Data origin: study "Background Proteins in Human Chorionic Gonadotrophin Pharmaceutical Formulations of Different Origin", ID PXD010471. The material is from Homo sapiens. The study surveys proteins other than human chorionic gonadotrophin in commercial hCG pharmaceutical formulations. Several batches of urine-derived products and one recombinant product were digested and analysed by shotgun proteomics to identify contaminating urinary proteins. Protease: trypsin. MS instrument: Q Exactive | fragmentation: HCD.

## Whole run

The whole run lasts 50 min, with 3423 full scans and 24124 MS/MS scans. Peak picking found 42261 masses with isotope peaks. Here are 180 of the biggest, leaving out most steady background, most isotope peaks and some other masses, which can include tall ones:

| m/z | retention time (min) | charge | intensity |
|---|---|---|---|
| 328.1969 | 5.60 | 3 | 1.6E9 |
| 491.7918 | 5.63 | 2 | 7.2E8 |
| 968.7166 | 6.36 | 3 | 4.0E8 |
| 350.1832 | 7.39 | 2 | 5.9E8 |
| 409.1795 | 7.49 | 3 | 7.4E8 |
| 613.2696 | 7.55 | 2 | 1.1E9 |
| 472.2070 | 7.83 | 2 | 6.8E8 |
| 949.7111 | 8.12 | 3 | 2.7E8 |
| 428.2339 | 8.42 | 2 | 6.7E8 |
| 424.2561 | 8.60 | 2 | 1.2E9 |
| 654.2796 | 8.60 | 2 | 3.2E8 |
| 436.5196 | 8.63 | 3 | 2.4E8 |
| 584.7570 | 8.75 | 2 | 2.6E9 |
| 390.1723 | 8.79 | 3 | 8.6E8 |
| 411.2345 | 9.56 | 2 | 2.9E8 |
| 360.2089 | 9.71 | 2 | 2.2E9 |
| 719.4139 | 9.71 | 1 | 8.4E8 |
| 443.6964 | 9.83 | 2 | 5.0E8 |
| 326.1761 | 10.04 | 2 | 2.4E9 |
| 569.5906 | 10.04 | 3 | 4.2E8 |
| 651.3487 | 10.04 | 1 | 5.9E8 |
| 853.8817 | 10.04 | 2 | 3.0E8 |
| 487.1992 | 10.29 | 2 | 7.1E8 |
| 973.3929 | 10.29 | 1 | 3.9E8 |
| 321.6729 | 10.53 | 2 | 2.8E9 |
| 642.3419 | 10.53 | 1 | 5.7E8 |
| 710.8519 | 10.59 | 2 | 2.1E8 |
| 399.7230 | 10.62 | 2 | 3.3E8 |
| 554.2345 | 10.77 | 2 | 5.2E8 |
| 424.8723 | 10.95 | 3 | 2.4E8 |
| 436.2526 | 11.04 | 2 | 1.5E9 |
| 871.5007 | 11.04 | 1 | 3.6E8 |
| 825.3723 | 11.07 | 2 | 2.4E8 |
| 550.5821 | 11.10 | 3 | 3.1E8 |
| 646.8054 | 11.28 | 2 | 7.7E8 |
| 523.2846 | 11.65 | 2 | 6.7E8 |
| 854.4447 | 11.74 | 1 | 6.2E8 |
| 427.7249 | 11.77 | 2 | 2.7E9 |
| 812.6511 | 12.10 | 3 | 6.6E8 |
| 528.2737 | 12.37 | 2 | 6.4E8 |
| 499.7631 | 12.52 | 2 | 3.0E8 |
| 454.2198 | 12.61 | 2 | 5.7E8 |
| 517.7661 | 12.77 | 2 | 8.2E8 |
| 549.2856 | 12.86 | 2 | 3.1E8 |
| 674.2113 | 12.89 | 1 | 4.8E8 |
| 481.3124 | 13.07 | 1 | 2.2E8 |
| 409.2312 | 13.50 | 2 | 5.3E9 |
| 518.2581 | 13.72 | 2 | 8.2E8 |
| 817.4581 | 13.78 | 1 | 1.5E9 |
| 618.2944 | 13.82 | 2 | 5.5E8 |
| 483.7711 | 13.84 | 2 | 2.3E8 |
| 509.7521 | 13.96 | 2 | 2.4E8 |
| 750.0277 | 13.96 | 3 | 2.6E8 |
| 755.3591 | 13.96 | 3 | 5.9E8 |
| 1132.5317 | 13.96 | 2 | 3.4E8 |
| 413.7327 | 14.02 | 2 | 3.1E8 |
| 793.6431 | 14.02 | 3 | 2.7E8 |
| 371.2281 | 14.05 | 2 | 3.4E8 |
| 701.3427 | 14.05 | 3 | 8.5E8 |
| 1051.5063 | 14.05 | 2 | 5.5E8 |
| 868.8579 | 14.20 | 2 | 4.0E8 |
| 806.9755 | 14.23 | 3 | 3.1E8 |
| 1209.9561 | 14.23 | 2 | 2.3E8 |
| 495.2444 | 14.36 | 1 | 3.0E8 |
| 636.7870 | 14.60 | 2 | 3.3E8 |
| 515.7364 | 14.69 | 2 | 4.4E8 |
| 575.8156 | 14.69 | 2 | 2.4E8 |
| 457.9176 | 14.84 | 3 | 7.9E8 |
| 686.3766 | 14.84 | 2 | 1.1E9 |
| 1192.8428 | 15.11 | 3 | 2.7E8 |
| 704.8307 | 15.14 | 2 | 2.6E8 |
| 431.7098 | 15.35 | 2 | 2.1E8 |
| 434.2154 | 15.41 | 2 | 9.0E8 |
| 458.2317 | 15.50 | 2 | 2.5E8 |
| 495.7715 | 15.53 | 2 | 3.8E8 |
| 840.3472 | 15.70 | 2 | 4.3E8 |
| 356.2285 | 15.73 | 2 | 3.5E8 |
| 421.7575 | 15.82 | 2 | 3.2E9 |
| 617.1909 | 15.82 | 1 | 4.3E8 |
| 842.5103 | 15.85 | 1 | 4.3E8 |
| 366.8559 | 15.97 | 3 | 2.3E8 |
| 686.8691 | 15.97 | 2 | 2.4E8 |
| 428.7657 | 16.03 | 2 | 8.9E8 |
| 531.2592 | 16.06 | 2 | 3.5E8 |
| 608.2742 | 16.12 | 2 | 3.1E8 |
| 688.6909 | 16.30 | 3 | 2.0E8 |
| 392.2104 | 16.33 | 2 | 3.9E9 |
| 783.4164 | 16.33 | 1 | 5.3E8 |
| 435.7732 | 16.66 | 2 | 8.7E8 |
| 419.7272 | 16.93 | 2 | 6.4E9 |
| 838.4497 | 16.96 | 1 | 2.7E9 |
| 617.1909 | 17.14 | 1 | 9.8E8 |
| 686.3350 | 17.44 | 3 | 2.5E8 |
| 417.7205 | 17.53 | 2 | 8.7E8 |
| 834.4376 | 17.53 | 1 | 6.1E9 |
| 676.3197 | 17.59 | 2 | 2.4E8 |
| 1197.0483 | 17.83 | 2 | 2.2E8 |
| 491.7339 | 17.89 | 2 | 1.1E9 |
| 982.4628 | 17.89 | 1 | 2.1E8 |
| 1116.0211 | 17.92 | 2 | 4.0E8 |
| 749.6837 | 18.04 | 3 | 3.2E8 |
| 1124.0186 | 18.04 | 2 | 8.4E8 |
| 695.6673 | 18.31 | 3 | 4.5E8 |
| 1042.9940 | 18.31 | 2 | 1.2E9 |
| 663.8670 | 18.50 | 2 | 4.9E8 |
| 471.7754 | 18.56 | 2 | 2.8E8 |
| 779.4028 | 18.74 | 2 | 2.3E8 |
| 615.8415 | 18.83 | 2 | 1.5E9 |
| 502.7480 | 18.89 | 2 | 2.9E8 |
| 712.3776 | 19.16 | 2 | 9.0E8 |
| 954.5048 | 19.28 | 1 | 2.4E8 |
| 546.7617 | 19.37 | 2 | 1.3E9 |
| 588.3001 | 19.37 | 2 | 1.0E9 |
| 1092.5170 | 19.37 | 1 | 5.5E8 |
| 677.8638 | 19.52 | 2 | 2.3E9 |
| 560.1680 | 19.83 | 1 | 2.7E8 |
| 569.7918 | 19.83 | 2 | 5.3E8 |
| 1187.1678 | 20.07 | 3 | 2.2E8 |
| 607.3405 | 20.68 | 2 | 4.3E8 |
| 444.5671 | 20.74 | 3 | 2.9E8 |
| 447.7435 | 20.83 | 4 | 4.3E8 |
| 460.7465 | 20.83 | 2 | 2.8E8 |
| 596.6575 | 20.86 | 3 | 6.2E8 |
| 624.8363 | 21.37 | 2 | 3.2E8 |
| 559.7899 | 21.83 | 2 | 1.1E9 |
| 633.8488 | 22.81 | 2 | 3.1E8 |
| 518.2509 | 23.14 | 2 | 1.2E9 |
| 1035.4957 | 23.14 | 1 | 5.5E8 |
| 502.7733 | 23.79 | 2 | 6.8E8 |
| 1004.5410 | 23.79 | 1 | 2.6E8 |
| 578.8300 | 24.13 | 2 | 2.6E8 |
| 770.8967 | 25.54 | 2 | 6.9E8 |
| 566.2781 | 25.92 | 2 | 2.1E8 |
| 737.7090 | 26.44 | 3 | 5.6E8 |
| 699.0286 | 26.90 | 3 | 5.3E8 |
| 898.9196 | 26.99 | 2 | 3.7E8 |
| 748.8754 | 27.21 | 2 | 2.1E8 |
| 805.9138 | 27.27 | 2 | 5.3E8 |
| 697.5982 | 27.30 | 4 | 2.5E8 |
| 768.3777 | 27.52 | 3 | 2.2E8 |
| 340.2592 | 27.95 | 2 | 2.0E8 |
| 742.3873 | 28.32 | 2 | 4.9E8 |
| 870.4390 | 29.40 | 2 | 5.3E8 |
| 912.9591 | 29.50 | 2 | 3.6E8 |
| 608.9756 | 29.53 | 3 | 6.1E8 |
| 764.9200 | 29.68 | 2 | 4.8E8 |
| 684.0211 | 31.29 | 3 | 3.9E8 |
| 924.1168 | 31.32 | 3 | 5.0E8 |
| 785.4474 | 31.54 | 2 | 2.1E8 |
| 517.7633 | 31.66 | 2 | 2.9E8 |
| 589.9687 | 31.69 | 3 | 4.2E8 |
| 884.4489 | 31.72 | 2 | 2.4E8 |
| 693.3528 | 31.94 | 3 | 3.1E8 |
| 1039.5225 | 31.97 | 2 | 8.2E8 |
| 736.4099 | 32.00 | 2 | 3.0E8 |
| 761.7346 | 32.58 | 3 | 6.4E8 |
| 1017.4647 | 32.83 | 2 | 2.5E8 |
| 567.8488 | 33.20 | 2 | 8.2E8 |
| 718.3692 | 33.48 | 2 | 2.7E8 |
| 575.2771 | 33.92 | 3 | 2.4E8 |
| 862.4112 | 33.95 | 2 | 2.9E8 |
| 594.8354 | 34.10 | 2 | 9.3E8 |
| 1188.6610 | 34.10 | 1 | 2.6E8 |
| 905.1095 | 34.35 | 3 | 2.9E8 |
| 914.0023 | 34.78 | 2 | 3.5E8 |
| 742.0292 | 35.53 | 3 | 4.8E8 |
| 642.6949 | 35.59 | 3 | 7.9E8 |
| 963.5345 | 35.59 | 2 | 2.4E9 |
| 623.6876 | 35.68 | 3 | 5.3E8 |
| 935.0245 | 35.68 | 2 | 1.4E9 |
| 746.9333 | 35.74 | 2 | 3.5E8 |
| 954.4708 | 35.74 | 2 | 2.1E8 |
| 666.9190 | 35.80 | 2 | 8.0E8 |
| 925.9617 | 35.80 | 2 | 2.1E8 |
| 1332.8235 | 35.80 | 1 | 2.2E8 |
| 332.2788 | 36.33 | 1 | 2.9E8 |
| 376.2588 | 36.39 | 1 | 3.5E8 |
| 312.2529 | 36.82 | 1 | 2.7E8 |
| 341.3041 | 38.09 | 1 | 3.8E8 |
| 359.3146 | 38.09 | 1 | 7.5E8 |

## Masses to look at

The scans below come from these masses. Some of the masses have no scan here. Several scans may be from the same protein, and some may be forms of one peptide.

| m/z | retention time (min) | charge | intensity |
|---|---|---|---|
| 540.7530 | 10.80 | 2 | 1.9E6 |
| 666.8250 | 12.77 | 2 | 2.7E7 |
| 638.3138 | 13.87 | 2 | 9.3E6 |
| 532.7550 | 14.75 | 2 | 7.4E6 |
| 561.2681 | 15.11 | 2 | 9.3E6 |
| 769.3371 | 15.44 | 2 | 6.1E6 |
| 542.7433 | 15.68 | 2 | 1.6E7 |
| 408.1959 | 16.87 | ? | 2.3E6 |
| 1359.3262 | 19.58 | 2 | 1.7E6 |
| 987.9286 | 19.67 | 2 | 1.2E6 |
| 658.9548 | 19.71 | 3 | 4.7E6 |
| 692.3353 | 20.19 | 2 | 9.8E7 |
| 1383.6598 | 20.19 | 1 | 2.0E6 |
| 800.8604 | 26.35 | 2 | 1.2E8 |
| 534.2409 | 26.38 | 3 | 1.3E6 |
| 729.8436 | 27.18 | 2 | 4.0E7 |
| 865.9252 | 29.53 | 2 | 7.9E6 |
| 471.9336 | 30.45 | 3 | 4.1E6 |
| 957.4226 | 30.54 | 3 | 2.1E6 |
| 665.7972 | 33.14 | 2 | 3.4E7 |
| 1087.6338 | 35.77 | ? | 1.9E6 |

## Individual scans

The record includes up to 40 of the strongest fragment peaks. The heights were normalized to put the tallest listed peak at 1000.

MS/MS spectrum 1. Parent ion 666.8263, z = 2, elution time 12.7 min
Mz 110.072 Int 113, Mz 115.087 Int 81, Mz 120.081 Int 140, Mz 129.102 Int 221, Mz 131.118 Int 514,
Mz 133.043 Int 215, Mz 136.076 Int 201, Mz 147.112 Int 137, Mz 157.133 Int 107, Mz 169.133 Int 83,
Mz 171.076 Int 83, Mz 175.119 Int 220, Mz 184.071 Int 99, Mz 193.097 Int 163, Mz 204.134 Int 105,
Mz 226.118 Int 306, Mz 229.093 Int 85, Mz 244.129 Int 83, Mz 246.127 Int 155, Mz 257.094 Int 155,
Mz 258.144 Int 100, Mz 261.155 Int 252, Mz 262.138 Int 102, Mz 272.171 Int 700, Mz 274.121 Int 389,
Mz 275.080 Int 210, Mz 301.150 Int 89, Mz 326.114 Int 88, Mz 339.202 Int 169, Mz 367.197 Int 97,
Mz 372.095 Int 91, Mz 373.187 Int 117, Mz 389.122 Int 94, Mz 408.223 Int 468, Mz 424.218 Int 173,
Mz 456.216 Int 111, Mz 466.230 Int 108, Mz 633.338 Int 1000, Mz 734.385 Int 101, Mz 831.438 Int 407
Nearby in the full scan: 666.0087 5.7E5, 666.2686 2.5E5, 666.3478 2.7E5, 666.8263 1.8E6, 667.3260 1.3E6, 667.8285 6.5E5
Sequences that fit:
#1 LC[+57.0215]NNPTPQFGGK | 0.99
Marked peaks: y_1 147.112, y_2 204.134, y_3 261.155, y_4 408.223, y_6 633.338, y_7 734.385, y_8 831.438, b_2 274.121, y_1-H2O 129.102, y_3-NH3 244.129, a_2 246.127, internal-PQF 373.187, internal-C[+57.0215]NN 389.122, internal-PTPQ 424.218, imm(F) 120.081, imm(C(cam)) 133.043

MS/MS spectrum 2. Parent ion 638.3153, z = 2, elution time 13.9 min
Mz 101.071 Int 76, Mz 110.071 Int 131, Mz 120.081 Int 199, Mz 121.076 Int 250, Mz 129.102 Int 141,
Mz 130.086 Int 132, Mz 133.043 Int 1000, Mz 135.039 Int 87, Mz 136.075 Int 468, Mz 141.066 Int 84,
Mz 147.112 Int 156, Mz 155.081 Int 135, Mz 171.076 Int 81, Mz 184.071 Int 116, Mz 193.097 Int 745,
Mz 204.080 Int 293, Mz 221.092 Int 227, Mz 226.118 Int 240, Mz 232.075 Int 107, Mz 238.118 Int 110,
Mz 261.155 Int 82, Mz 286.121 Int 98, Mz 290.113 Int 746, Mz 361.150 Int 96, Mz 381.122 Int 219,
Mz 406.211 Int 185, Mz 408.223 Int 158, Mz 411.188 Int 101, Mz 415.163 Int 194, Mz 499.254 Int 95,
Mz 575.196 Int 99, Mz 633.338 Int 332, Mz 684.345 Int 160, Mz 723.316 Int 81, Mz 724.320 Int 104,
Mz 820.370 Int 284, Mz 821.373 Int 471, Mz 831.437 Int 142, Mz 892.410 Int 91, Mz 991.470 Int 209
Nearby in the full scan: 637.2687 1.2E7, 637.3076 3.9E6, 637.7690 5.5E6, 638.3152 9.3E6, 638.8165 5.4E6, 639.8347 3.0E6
Relative to scan 1, the neutral mass is about 57.02 Da lighter. The peaks in common include that scan's y_1, y_3, y_4, y_6 and y_8.
Sequences that fit:
#1 LCNNPTPQFGGK | 0.85
Marked peaks: y_1 147.112, y_3 261.155, y_4 408.223, y_6 633.338, y_8 831.437, y_1-H2O 129.102, y_1-NH3 130.086, b_7-NH3 723.316, imm(Q) 101.071, imm(F) 120.081

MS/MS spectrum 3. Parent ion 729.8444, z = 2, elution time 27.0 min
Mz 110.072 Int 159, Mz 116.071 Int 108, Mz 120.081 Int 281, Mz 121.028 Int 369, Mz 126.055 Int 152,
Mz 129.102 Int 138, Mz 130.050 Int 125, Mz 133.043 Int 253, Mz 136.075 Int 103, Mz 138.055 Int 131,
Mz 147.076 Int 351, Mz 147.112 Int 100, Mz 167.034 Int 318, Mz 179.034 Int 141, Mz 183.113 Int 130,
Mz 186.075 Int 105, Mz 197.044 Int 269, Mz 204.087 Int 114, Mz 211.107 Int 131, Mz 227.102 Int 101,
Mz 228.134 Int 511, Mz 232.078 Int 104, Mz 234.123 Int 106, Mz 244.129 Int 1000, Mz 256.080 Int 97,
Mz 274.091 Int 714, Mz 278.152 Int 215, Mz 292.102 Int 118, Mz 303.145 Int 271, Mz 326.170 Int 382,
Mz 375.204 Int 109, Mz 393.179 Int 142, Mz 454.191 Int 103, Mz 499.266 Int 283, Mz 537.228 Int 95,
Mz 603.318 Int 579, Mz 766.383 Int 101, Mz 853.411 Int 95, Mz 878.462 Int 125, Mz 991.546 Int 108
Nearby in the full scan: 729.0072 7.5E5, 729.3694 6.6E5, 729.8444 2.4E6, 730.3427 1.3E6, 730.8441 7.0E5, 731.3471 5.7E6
Sequences that fit:
#1 INFAC[+57.0215]SYPLDMK | 0.99
Marked peaks: y_1 147.112, y_2 278.152, y_3 393.179, y_5 603.318, y_6 766.383, y_7 853.411, b_2 228.134, b_3 375.204, y_1-H2O 129.102, b_2-NH3 211.107, internal-PLD 326.170, imm(F) 120.081, imm(C(cam)) 133.043, imm(Y) 136.075

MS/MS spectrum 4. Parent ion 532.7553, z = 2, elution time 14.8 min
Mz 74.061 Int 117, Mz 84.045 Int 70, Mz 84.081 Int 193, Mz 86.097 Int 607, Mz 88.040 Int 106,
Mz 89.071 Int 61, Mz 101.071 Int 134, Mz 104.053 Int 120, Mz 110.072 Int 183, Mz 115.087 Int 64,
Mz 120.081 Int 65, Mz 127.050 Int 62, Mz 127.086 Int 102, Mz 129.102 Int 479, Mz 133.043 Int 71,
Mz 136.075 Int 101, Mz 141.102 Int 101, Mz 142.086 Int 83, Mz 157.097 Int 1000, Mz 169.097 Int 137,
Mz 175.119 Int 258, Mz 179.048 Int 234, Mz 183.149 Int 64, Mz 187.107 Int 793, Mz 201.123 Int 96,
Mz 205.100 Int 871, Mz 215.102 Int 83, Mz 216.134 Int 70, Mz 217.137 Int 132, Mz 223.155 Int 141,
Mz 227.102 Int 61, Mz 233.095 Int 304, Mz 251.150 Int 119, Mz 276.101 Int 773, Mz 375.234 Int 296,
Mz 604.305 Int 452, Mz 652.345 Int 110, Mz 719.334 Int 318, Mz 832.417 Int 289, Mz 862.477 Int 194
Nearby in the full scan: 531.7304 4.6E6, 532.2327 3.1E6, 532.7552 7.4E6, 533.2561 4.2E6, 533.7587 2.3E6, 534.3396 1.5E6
Sequences that fit:
#1 TMLDGGDLSR | 0.99
Marked peaks: y_1 175.119, y_3 375.234, y_6 604.305, y_7 719.334, y_8 832.417, b_2 233.095, a_1 74.061, a_2 205.100, imm(L/I) 86.097, imm(D) 88.040, imm(M) 104.053

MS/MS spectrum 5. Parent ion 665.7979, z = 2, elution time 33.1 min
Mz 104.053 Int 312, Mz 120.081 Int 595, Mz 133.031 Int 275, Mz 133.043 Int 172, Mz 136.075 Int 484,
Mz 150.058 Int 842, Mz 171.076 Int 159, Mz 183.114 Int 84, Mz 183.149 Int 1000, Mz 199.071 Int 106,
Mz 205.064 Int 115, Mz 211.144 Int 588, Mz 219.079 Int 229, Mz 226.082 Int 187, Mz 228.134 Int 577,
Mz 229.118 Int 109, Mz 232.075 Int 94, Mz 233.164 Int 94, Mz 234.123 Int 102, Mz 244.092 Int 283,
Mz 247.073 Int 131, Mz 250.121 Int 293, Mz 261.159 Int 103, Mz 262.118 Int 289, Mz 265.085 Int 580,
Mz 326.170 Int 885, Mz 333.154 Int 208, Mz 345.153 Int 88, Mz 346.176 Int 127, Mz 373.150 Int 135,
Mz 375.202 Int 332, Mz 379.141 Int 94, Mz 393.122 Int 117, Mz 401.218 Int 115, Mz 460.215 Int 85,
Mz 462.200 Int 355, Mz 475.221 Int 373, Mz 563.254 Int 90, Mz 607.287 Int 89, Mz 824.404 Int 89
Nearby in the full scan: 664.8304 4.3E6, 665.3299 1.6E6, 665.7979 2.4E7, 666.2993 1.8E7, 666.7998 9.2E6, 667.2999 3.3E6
Against scan 3, this peptide measures about 128.09 Da lighter. Recurring here: that scan's b_2 and b_3. Moved by the same mass: that scan's y_2 to 150.058 (y_1 here), y_3 to 265.085 (y_2 here), y_5 to 475.221 (y_4 here).
Sequences that fit:
#1 INFAC[+57.0215]SYPLDM | 0.99
Marked peaks: y_1 150.058, y_2 265.085, y_4 475.221, b_2 228.134, b_3 375.202, y_2-H2O 247.073, internal-PLD 326.170, internal-NFA 333.154, internal-FAC[+57.0215] 379.141, imm(M) 104.053, imm(F) 120.081, imm(C(cam)) 133.043, imm(Y) 136.075

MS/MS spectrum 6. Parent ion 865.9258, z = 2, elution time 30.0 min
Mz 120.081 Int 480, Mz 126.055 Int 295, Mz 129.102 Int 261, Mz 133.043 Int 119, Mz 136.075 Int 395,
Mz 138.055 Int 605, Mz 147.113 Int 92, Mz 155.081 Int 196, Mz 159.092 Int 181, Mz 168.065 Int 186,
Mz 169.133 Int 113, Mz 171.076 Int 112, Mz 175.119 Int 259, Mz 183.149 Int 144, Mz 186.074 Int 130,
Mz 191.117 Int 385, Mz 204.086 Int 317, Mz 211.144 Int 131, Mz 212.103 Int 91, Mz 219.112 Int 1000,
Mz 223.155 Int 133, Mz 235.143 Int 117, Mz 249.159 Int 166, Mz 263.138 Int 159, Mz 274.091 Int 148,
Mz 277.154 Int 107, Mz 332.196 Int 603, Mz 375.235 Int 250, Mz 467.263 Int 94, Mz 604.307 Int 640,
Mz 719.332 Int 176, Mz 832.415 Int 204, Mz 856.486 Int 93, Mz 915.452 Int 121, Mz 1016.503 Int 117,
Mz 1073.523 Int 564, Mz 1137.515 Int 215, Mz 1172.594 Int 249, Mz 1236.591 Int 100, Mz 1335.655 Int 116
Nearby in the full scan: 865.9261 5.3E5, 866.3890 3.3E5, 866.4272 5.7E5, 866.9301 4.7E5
Against scan 4, this peptide measures about 666.34 Da heavier. Shared peaks include scan 4's y_1, y_3, y_6, y_7 and y_8.
Sequences that fit:
#1 AFLYVGTM[+15.9949]LDGGDLSR | 0.99
Marked peaks: y_1 175.119, y_3 375.235, y_6 604.307, y_7 719.332, y_8 832.415, y_11 1137.515, y_12 1236.591, b_2 219.112, b_3 332.196, y_9-CH4SO 915.452, y_10-CH4SO 1016.503, y_11-CH4SO 1073.523, y_12-CH4SO 1172.594, y_13-CH4SO 1335.655, a_2 191.117, internal-YV-CO 235.143, internal-LY-CO 249.159, internal-YV 263.138, internal-LY 277.154, imm(F) 120.081, imm(Y) 136.075

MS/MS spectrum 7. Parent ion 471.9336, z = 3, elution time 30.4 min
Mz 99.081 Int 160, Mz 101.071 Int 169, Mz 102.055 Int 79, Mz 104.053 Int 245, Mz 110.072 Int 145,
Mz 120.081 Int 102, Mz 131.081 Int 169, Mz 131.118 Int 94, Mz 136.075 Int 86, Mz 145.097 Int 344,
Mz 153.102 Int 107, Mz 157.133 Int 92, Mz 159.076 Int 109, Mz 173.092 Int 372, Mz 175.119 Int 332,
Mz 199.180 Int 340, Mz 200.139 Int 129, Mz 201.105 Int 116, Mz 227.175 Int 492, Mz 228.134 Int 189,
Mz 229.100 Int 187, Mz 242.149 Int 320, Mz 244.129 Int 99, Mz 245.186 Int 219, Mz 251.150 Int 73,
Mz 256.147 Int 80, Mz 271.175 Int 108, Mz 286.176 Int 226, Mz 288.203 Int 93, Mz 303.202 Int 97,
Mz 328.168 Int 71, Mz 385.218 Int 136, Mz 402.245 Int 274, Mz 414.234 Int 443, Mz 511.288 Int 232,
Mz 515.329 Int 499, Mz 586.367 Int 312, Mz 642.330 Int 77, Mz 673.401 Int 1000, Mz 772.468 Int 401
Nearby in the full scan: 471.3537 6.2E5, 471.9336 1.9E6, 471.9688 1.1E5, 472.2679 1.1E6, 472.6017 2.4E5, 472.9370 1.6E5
Sequences that fit:
#1 TALQPMVSALNIR | 0.99
Marked peaks: y_1 175.119, y_2 288.203, y_3 402.245, y_4 515.329, y_5 586.367, y_6 673.401, y_7 772.468, b_2 173.092, b_3 286.176, b_4 414.234, b_5 511.288, b_6 642.330, y_2-NH3 271.175, y_3-NH3 385.218, a_2 145.097, internal-SA-CO 131.081, internal-SA 159.076, internal-LN-CO 200.139, internal-PM-CO 201.105, internal-LN 228.134, internal-PM 229.100, internal-LQ 242.149, internal-PMV 328.168, imm(Q) 101.071, imm(M) 104.053

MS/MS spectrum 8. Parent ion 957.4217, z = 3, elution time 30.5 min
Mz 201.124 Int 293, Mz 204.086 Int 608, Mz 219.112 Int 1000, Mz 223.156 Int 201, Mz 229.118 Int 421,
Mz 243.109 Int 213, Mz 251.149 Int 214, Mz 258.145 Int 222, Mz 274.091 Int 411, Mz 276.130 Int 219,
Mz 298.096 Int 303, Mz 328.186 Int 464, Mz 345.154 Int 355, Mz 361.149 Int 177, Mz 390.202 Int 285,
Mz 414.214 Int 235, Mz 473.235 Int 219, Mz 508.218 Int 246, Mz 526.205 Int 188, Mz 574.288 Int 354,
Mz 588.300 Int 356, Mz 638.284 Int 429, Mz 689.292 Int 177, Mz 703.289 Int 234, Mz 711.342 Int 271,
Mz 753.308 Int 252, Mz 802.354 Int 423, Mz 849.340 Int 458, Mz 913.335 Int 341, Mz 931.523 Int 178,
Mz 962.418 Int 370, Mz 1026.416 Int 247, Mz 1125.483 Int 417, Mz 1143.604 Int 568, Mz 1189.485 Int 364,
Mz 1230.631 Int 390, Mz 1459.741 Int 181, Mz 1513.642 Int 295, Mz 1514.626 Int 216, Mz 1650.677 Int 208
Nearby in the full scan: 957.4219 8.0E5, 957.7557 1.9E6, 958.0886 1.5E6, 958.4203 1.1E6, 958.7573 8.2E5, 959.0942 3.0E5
Sequences that fit:
#1 FAGNYDLVYLHC[+57.0215]EVYLC[+57.0215]DTM[+15.9949]NEK | 0.90
Marked peaks: y_3 390.202, y_5 638.284, y_6 753.308, y_7 913.335, y_8 1026.416, y_9 1189.485, b_2 219.112, b_3 276.130, y_2-H2O 258.145, y_4-CH4SO 473.235, y_8-CH4SO 962.418, y_9-CH4SO 1125.483, y_13-CH4SO 1650.677, y_13-NH3++ 849.340, internal-AGN 243.109, internal-DLV 328.186, internal-YLH 414.214, internal-HC[+57.0215]EV 526.205

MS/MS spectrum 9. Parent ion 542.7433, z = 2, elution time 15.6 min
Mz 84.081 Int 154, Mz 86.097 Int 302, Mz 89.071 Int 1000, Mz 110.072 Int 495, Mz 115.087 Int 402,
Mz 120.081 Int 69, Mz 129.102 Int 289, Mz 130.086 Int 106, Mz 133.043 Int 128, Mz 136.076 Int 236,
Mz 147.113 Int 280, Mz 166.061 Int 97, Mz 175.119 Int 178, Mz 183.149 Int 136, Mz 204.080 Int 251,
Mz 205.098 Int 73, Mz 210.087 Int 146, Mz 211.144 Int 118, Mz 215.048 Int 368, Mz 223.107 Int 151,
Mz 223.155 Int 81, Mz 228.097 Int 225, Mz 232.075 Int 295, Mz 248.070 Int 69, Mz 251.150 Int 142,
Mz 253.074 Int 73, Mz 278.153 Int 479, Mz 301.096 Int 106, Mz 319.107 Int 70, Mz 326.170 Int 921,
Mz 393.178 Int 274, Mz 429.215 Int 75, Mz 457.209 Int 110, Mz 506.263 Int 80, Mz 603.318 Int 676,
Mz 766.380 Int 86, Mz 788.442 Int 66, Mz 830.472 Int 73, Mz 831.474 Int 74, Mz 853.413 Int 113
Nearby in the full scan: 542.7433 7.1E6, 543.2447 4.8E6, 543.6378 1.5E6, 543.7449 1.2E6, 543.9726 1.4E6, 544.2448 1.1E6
Relative to scan 3, this peptide measures about 374.20 Da lighter. Shared peaks include that scan's y_1, y_2, y_3, y_5, y_6 and y_7.
Sequences that fit:
#1 AC[+57.0215]SYPLDMK | 0.99
Marked peaks: y_1 147.113, y_2 278.153, y_3 393.178, y_4 506.263, y_5 603.318, y_6 766.380, y_7 853.413, b_2 232.075, b_3 319.107, y_1-H2O 129.102, y_1-NH3 130.086, b_3-H2O 301.096, a_2 204.080, internal-PLD 326.170, internal-PLDM 457.209, imm(K-NH3) 84.081, imm(L/I) 86.097, imm(C(cam)) 133.043, imm(Y) 136.076

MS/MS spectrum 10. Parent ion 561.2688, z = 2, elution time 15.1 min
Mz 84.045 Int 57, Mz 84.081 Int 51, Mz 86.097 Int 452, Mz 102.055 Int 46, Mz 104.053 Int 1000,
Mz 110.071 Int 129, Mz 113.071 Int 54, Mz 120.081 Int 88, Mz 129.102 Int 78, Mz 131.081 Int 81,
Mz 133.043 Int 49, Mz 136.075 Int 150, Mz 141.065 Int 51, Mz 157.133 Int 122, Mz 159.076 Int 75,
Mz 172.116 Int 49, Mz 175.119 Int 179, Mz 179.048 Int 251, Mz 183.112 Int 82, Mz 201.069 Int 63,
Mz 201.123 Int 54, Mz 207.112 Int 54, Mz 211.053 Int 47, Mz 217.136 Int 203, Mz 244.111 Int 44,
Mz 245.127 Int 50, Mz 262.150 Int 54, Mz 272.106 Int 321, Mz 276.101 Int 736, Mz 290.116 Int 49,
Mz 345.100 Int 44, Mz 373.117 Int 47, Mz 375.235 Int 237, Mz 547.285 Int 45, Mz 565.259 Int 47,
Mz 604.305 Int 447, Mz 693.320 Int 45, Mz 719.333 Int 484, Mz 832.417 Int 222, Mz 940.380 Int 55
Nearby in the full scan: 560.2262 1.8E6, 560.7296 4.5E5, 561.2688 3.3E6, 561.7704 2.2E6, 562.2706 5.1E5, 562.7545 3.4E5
Compared with scan 4, the neutral mass is about 57.03 Da heavier. Shared peaks include scan 4's y_1, y_3, y_6, y_7 and y_8. Shifted by that mass: that scan's b_2 to 290.116 (b_3 here).
Sequences that fit:
#1 GTMLDGGDLSR | 0.99
Marked peaks: y_1 175.119, y_2 262.150, y_3 375.235, y_5 547.285, y_6 604.305, y_7 719.333, y_8 832.417, b_2 159.076, b_3 290.116, y_2-NH3 245.127, b_2-H2O 141.065, b_3-H2O 272.106, a_2 131.081, internal-LS-H2O 183.112, internal-LS 201.123, imm(L/I) 86.097, imm(M) 104.053

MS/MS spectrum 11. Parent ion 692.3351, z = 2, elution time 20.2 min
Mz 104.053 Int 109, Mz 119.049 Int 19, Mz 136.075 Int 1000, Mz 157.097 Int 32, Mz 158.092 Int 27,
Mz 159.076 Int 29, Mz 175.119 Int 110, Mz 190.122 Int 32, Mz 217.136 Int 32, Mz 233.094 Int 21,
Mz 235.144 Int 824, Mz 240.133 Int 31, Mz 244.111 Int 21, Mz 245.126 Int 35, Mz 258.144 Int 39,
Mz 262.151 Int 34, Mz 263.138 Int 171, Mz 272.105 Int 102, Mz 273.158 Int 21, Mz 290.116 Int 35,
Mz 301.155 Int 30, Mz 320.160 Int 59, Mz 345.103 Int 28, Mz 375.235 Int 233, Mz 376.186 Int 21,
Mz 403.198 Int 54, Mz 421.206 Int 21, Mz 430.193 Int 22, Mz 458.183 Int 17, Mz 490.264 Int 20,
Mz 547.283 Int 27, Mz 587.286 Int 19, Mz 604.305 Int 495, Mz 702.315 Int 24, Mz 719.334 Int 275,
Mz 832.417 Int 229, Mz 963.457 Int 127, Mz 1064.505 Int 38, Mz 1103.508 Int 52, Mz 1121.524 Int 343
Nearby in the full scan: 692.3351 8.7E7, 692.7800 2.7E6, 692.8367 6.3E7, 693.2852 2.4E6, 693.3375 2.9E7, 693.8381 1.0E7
Relative to scan 10, this peptide measures about 262.13 Da heavier. The peaks in common include scan 10's y_1, y_2, y_3, y_5, y_6, y_7 and y_8. Moved by the same mass: that scan's b_2 to 421.206 (b_4 here).
Sequences that fit:
#1 YVGTMLDGGDLSR | 0.99
Marked peaks: y_1 175.119, y_2 262.151, y_3 375.235, y_4 490.264, y_5 547.283, y_6 604.305, y_7 719.334, y_8 832.417, y_9 963.457, y_10 1064.505, y_11 1121.524, b_2 263.138, b_3 320.160, b_4 421.206, y_1-NH3 158.092, y_11-H2O 1103.508, b_2-H2O 245.126, b_4-H2O 403.198, a_2 235.144, internal-VG 157.097, internal-GT 159.076, internal-TM 233.094, internal-VGT-H2O 240.133, internal-VGT 258.144, internal-GTM-H2O 272.105, internal-GTM 290.116, internal-DGGD 345.103, imm(M) 104.053, imm(Y) 136.075

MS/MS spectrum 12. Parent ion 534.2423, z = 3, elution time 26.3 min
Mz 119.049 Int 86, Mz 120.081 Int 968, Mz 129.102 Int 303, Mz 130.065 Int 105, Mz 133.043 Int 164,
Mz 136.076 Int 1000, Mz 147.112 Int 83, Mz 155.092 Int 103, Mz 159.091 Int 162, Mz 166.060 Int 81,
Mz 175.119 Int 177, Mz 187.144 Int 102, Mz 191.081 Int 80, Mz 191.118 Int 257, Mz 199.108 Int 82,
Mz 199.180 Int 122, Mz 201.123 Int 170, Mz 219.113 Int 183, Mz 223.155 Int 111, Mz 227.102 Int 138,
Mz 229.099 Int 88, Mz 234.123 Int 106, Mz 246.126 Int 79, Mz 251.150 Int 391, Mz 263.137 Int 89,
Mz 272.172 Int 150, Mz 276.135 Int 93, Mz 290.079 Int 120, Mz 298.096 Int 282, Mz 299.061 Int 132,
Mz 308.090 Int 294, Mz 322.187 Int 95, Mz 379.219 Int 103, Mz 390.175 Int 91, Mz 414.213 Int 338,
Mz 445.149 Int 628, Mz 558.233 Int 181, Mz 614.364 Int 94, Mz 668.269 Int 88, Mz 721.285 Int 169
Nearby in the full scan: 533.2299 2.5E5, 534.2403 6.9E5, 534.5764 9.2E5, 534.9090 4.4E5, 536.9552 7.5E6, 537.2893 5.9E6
Sequences that fit:
#1 FAGNYDLVYLHC[+57.0215]E | 0.99
Marked peaks: y_2 308.090, y_3 445.149, y_4 558.233, b_2 219.113, b_3 276.135, b_4 390.175, b_6 668.269, y_2-H2O 290.079, a_2 191.118, internal-LH-CO 223.155, internal-LH 251.150, internal-VY 263.137, internal-HC[+57.0215] 298.096, internal-YLH 414.213, imm(F) 120.081, imm(C(cam)) 133.043, imm(Y) 136.076

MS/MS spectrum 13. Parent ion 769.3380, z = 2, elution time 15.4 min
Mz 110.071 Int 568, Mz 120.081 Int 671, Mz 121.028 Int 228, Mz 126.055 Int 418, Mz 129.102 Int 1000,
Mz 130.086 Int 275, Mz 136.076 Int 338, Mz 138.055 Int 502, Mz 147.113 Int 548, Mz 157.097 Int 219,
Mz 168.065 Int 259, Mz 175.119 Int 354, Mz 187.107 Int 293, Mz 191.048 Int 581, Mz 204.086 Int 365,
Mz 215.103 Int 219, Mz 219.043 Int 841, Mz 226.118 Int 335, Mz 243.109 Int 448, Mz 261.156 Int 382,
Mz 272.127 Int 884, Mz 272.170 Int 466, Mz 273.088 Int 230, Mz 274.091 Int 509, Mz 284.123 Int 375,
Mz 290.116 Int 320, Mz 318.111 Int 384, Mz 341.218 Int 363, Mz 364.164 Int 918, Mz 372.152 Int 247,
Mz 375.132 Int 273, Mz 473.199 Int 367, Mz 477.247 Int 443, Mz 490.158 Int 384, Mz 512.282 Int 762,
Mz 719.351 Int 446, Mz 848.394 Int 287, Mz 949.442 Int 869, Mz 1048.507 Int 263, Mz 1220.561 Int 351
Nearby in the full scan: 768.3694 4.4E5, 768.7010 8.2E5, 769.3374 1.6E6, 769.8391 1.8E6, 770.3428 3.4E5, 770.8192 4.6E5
Sequences that fit:
#1 DCVGDVTENQICNK | 0.99
Marked peaks: y_1 147.113, y_2 261.156, y_3 364.164, y_4 477.247, y_6 719.351, y_7 848.394, y_8 949.442, y_9 1048.507, y_11 1220.561, b_2 219.043, b_3 318.111, b_4 375.132, b_5 490.158, y_1-H2O 129.102, y_1-NH3 130.086, a_2 191.048, a_3 290.116, internal-VG 157.097, internal-DV-CO 187.107, internal-DV 215.103, internal-NQ 243.109, internal-ENQ 372.152, internal-TENQ 473.199

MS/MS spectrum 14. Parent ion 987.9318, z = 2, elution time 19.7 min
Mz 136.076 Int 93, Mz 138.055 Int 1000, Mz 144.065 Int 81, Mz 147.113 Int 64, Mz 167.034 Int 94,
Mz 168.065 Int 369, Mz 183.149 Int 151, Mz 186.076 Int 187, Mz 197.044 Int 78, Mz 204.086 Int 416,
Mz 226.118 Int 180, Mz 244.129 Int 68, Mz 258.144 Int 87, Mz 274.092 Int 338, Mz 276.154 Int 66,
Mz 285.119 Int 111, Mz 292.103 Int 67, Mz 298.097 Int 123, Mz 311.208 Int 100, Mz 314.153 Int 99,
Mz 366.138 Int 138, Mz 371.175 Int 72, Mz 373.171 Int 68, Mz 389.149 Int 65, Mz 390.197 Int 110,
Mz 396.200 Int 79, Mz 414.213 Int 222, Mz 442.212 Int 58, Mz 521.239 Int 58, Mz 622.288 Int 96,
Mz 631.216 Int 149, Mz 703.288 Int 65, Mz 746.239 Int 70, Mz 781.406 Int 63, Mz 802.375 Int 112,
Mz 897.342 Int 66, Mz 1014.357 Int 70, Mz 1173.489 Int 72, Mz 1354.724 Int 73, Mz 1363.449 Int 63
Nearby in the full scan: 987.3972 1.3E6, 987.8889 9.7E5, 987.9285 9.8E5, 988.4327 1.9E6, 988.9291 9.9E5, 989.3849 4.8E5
Sequences that fit:
#1 YLHC[+57.0215]EVYLC[+57.0215]DTMNEK | 0.99
Marked peaks: y_1 147.113, y_2 276.154, y_3 390.197, y_4 521.239, y_5 622.288, y_7 897.342, y_9 1173.489, b_3 414.213, b_5 703.288, y_2-H2O 258.144, y_3-NH3 373.171, b_3-H2O 396.200, internal-C[+57.0215]EV 389.149, imm(Y) 136.076

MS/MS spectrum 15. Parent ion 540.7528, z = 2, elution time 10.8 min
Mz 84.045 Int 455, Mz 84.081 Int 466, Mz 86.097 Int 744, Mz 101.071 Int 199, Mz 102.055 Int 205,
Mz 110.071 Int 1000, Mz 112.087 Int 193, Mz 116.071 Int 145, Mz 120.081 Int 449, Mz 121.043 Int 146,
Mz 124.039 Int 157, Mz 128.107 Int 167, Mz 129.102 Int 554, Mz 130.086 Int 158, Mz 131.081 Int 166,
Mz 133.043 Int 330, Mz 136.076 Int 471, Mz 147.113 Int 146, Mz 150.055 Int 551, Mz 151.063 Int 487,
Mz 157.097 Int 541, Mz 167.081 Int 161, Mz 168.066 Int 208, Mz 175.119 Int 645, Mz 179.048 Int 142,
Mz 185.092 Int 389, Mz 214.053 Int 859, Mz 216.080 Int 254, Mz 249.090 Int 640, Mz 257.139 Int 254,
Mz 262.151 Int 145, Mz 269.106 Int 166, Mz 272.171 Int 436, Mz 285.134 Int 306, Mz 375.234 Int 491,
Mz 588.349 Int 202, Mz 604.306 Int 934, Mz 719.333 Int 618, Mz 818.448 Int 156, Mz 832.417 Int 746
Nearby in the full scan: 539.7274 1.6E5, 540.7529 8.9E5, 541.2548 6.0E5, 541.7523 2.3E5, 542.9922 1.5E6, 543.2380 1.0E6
Against scan 4, the neutral mass is about 15.99 Da heavier. The peaks in common include that scan's y_1, y_3, y_6, y_7 and y_8. Moved by the same mass: that scan's b_2 to 249.090.
Sequences that fit:
#1 TM[+15.9949]LDGGDLSR | 0.99
Marked peaks: y_1 175.119, y_2 262.151, y_3 375.234, y_6 604.306, y_7 719.333, y_8 832.417, b_2 249.090, b_2-CH4SO 185.092, imm(L/I) 86.097, imm(R-NH3) 112.087

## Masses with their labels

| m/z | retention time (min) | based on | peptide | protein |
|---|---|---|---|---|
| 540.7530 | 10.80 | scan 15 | TM[+15.9949]LDGGDLSR | UMOD |
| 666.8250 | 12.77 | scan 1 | LC[+57.0215]NNPTPQFGGK | THBS1 |
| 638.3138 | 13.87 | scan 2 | LCNNPTPQFGGK | THBS1 |
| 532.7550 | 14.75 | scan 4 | TMLDGGDLSR | UMOD |
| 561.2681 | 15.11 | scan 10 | GTMLDGGDLSR | UMOD |
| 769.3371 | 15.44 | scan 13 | DCVGDVTENQICNK | THBS1 |
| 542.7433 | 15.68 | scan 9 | AC[+57.0215]SYPLDMK | UMOD |
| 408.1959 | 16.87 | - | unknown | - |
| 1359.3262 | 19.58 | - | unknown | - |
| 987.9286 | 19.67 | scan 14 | YLHC[+57.0215]EVYLC[+57.0215]DTMNEK | UMOD |
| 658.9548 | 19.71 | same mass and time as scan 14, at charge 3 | YLHC[+57.0215]EVYLC[+57.0215]DTMNEK | UMOD |
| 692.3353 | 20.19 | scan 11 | YVGTMLDGGDLSR | UMOD |
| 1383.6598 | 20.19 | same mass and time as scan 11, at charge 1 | YVGTMLDGGDLSR | UMOD |
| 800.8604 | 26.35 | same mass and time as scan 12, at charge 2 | FAGNYDLVYLHC[+57.0215]E | UMOD |
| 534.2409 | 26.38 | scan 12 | FAGNYDLVYLHC[+57.0215]E | UMOD |
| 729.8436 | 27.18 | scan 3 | INFAC[+57.0215]SYPLDMK | UMOD |
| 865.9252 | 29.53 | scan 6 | AFLYVGTM[+15.9949]LDGGDLSR | UMOD |
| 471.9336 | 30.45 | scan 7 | TALQPMVSALNIR | UMOD |
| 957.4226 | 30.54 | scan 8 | FAGNYDLVYLHC[+57.0215]EVYLC[+57.0215]DTM[+15.9949]NEK | UMOD |
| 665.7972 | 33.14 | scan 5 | INFAC[+57.0215]SYPLDM | UMOD |
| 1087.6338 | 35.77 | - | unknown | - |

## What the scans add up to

- Scans 1, 2 and 13: 2 peptides of Thrombospondin-1 (THBS1, P07996). These scans cover residues 518-543 of its 1170 residues.
- Scans 3, 4, 5, 6, 7, 8, 9, 10, 11, 12, 14 and 15: 11 peptides of Uromodulin (UMOD, P07911). These scans cover residues 421-432, 437-449, 483-498 and 555-577 of its 640 residues.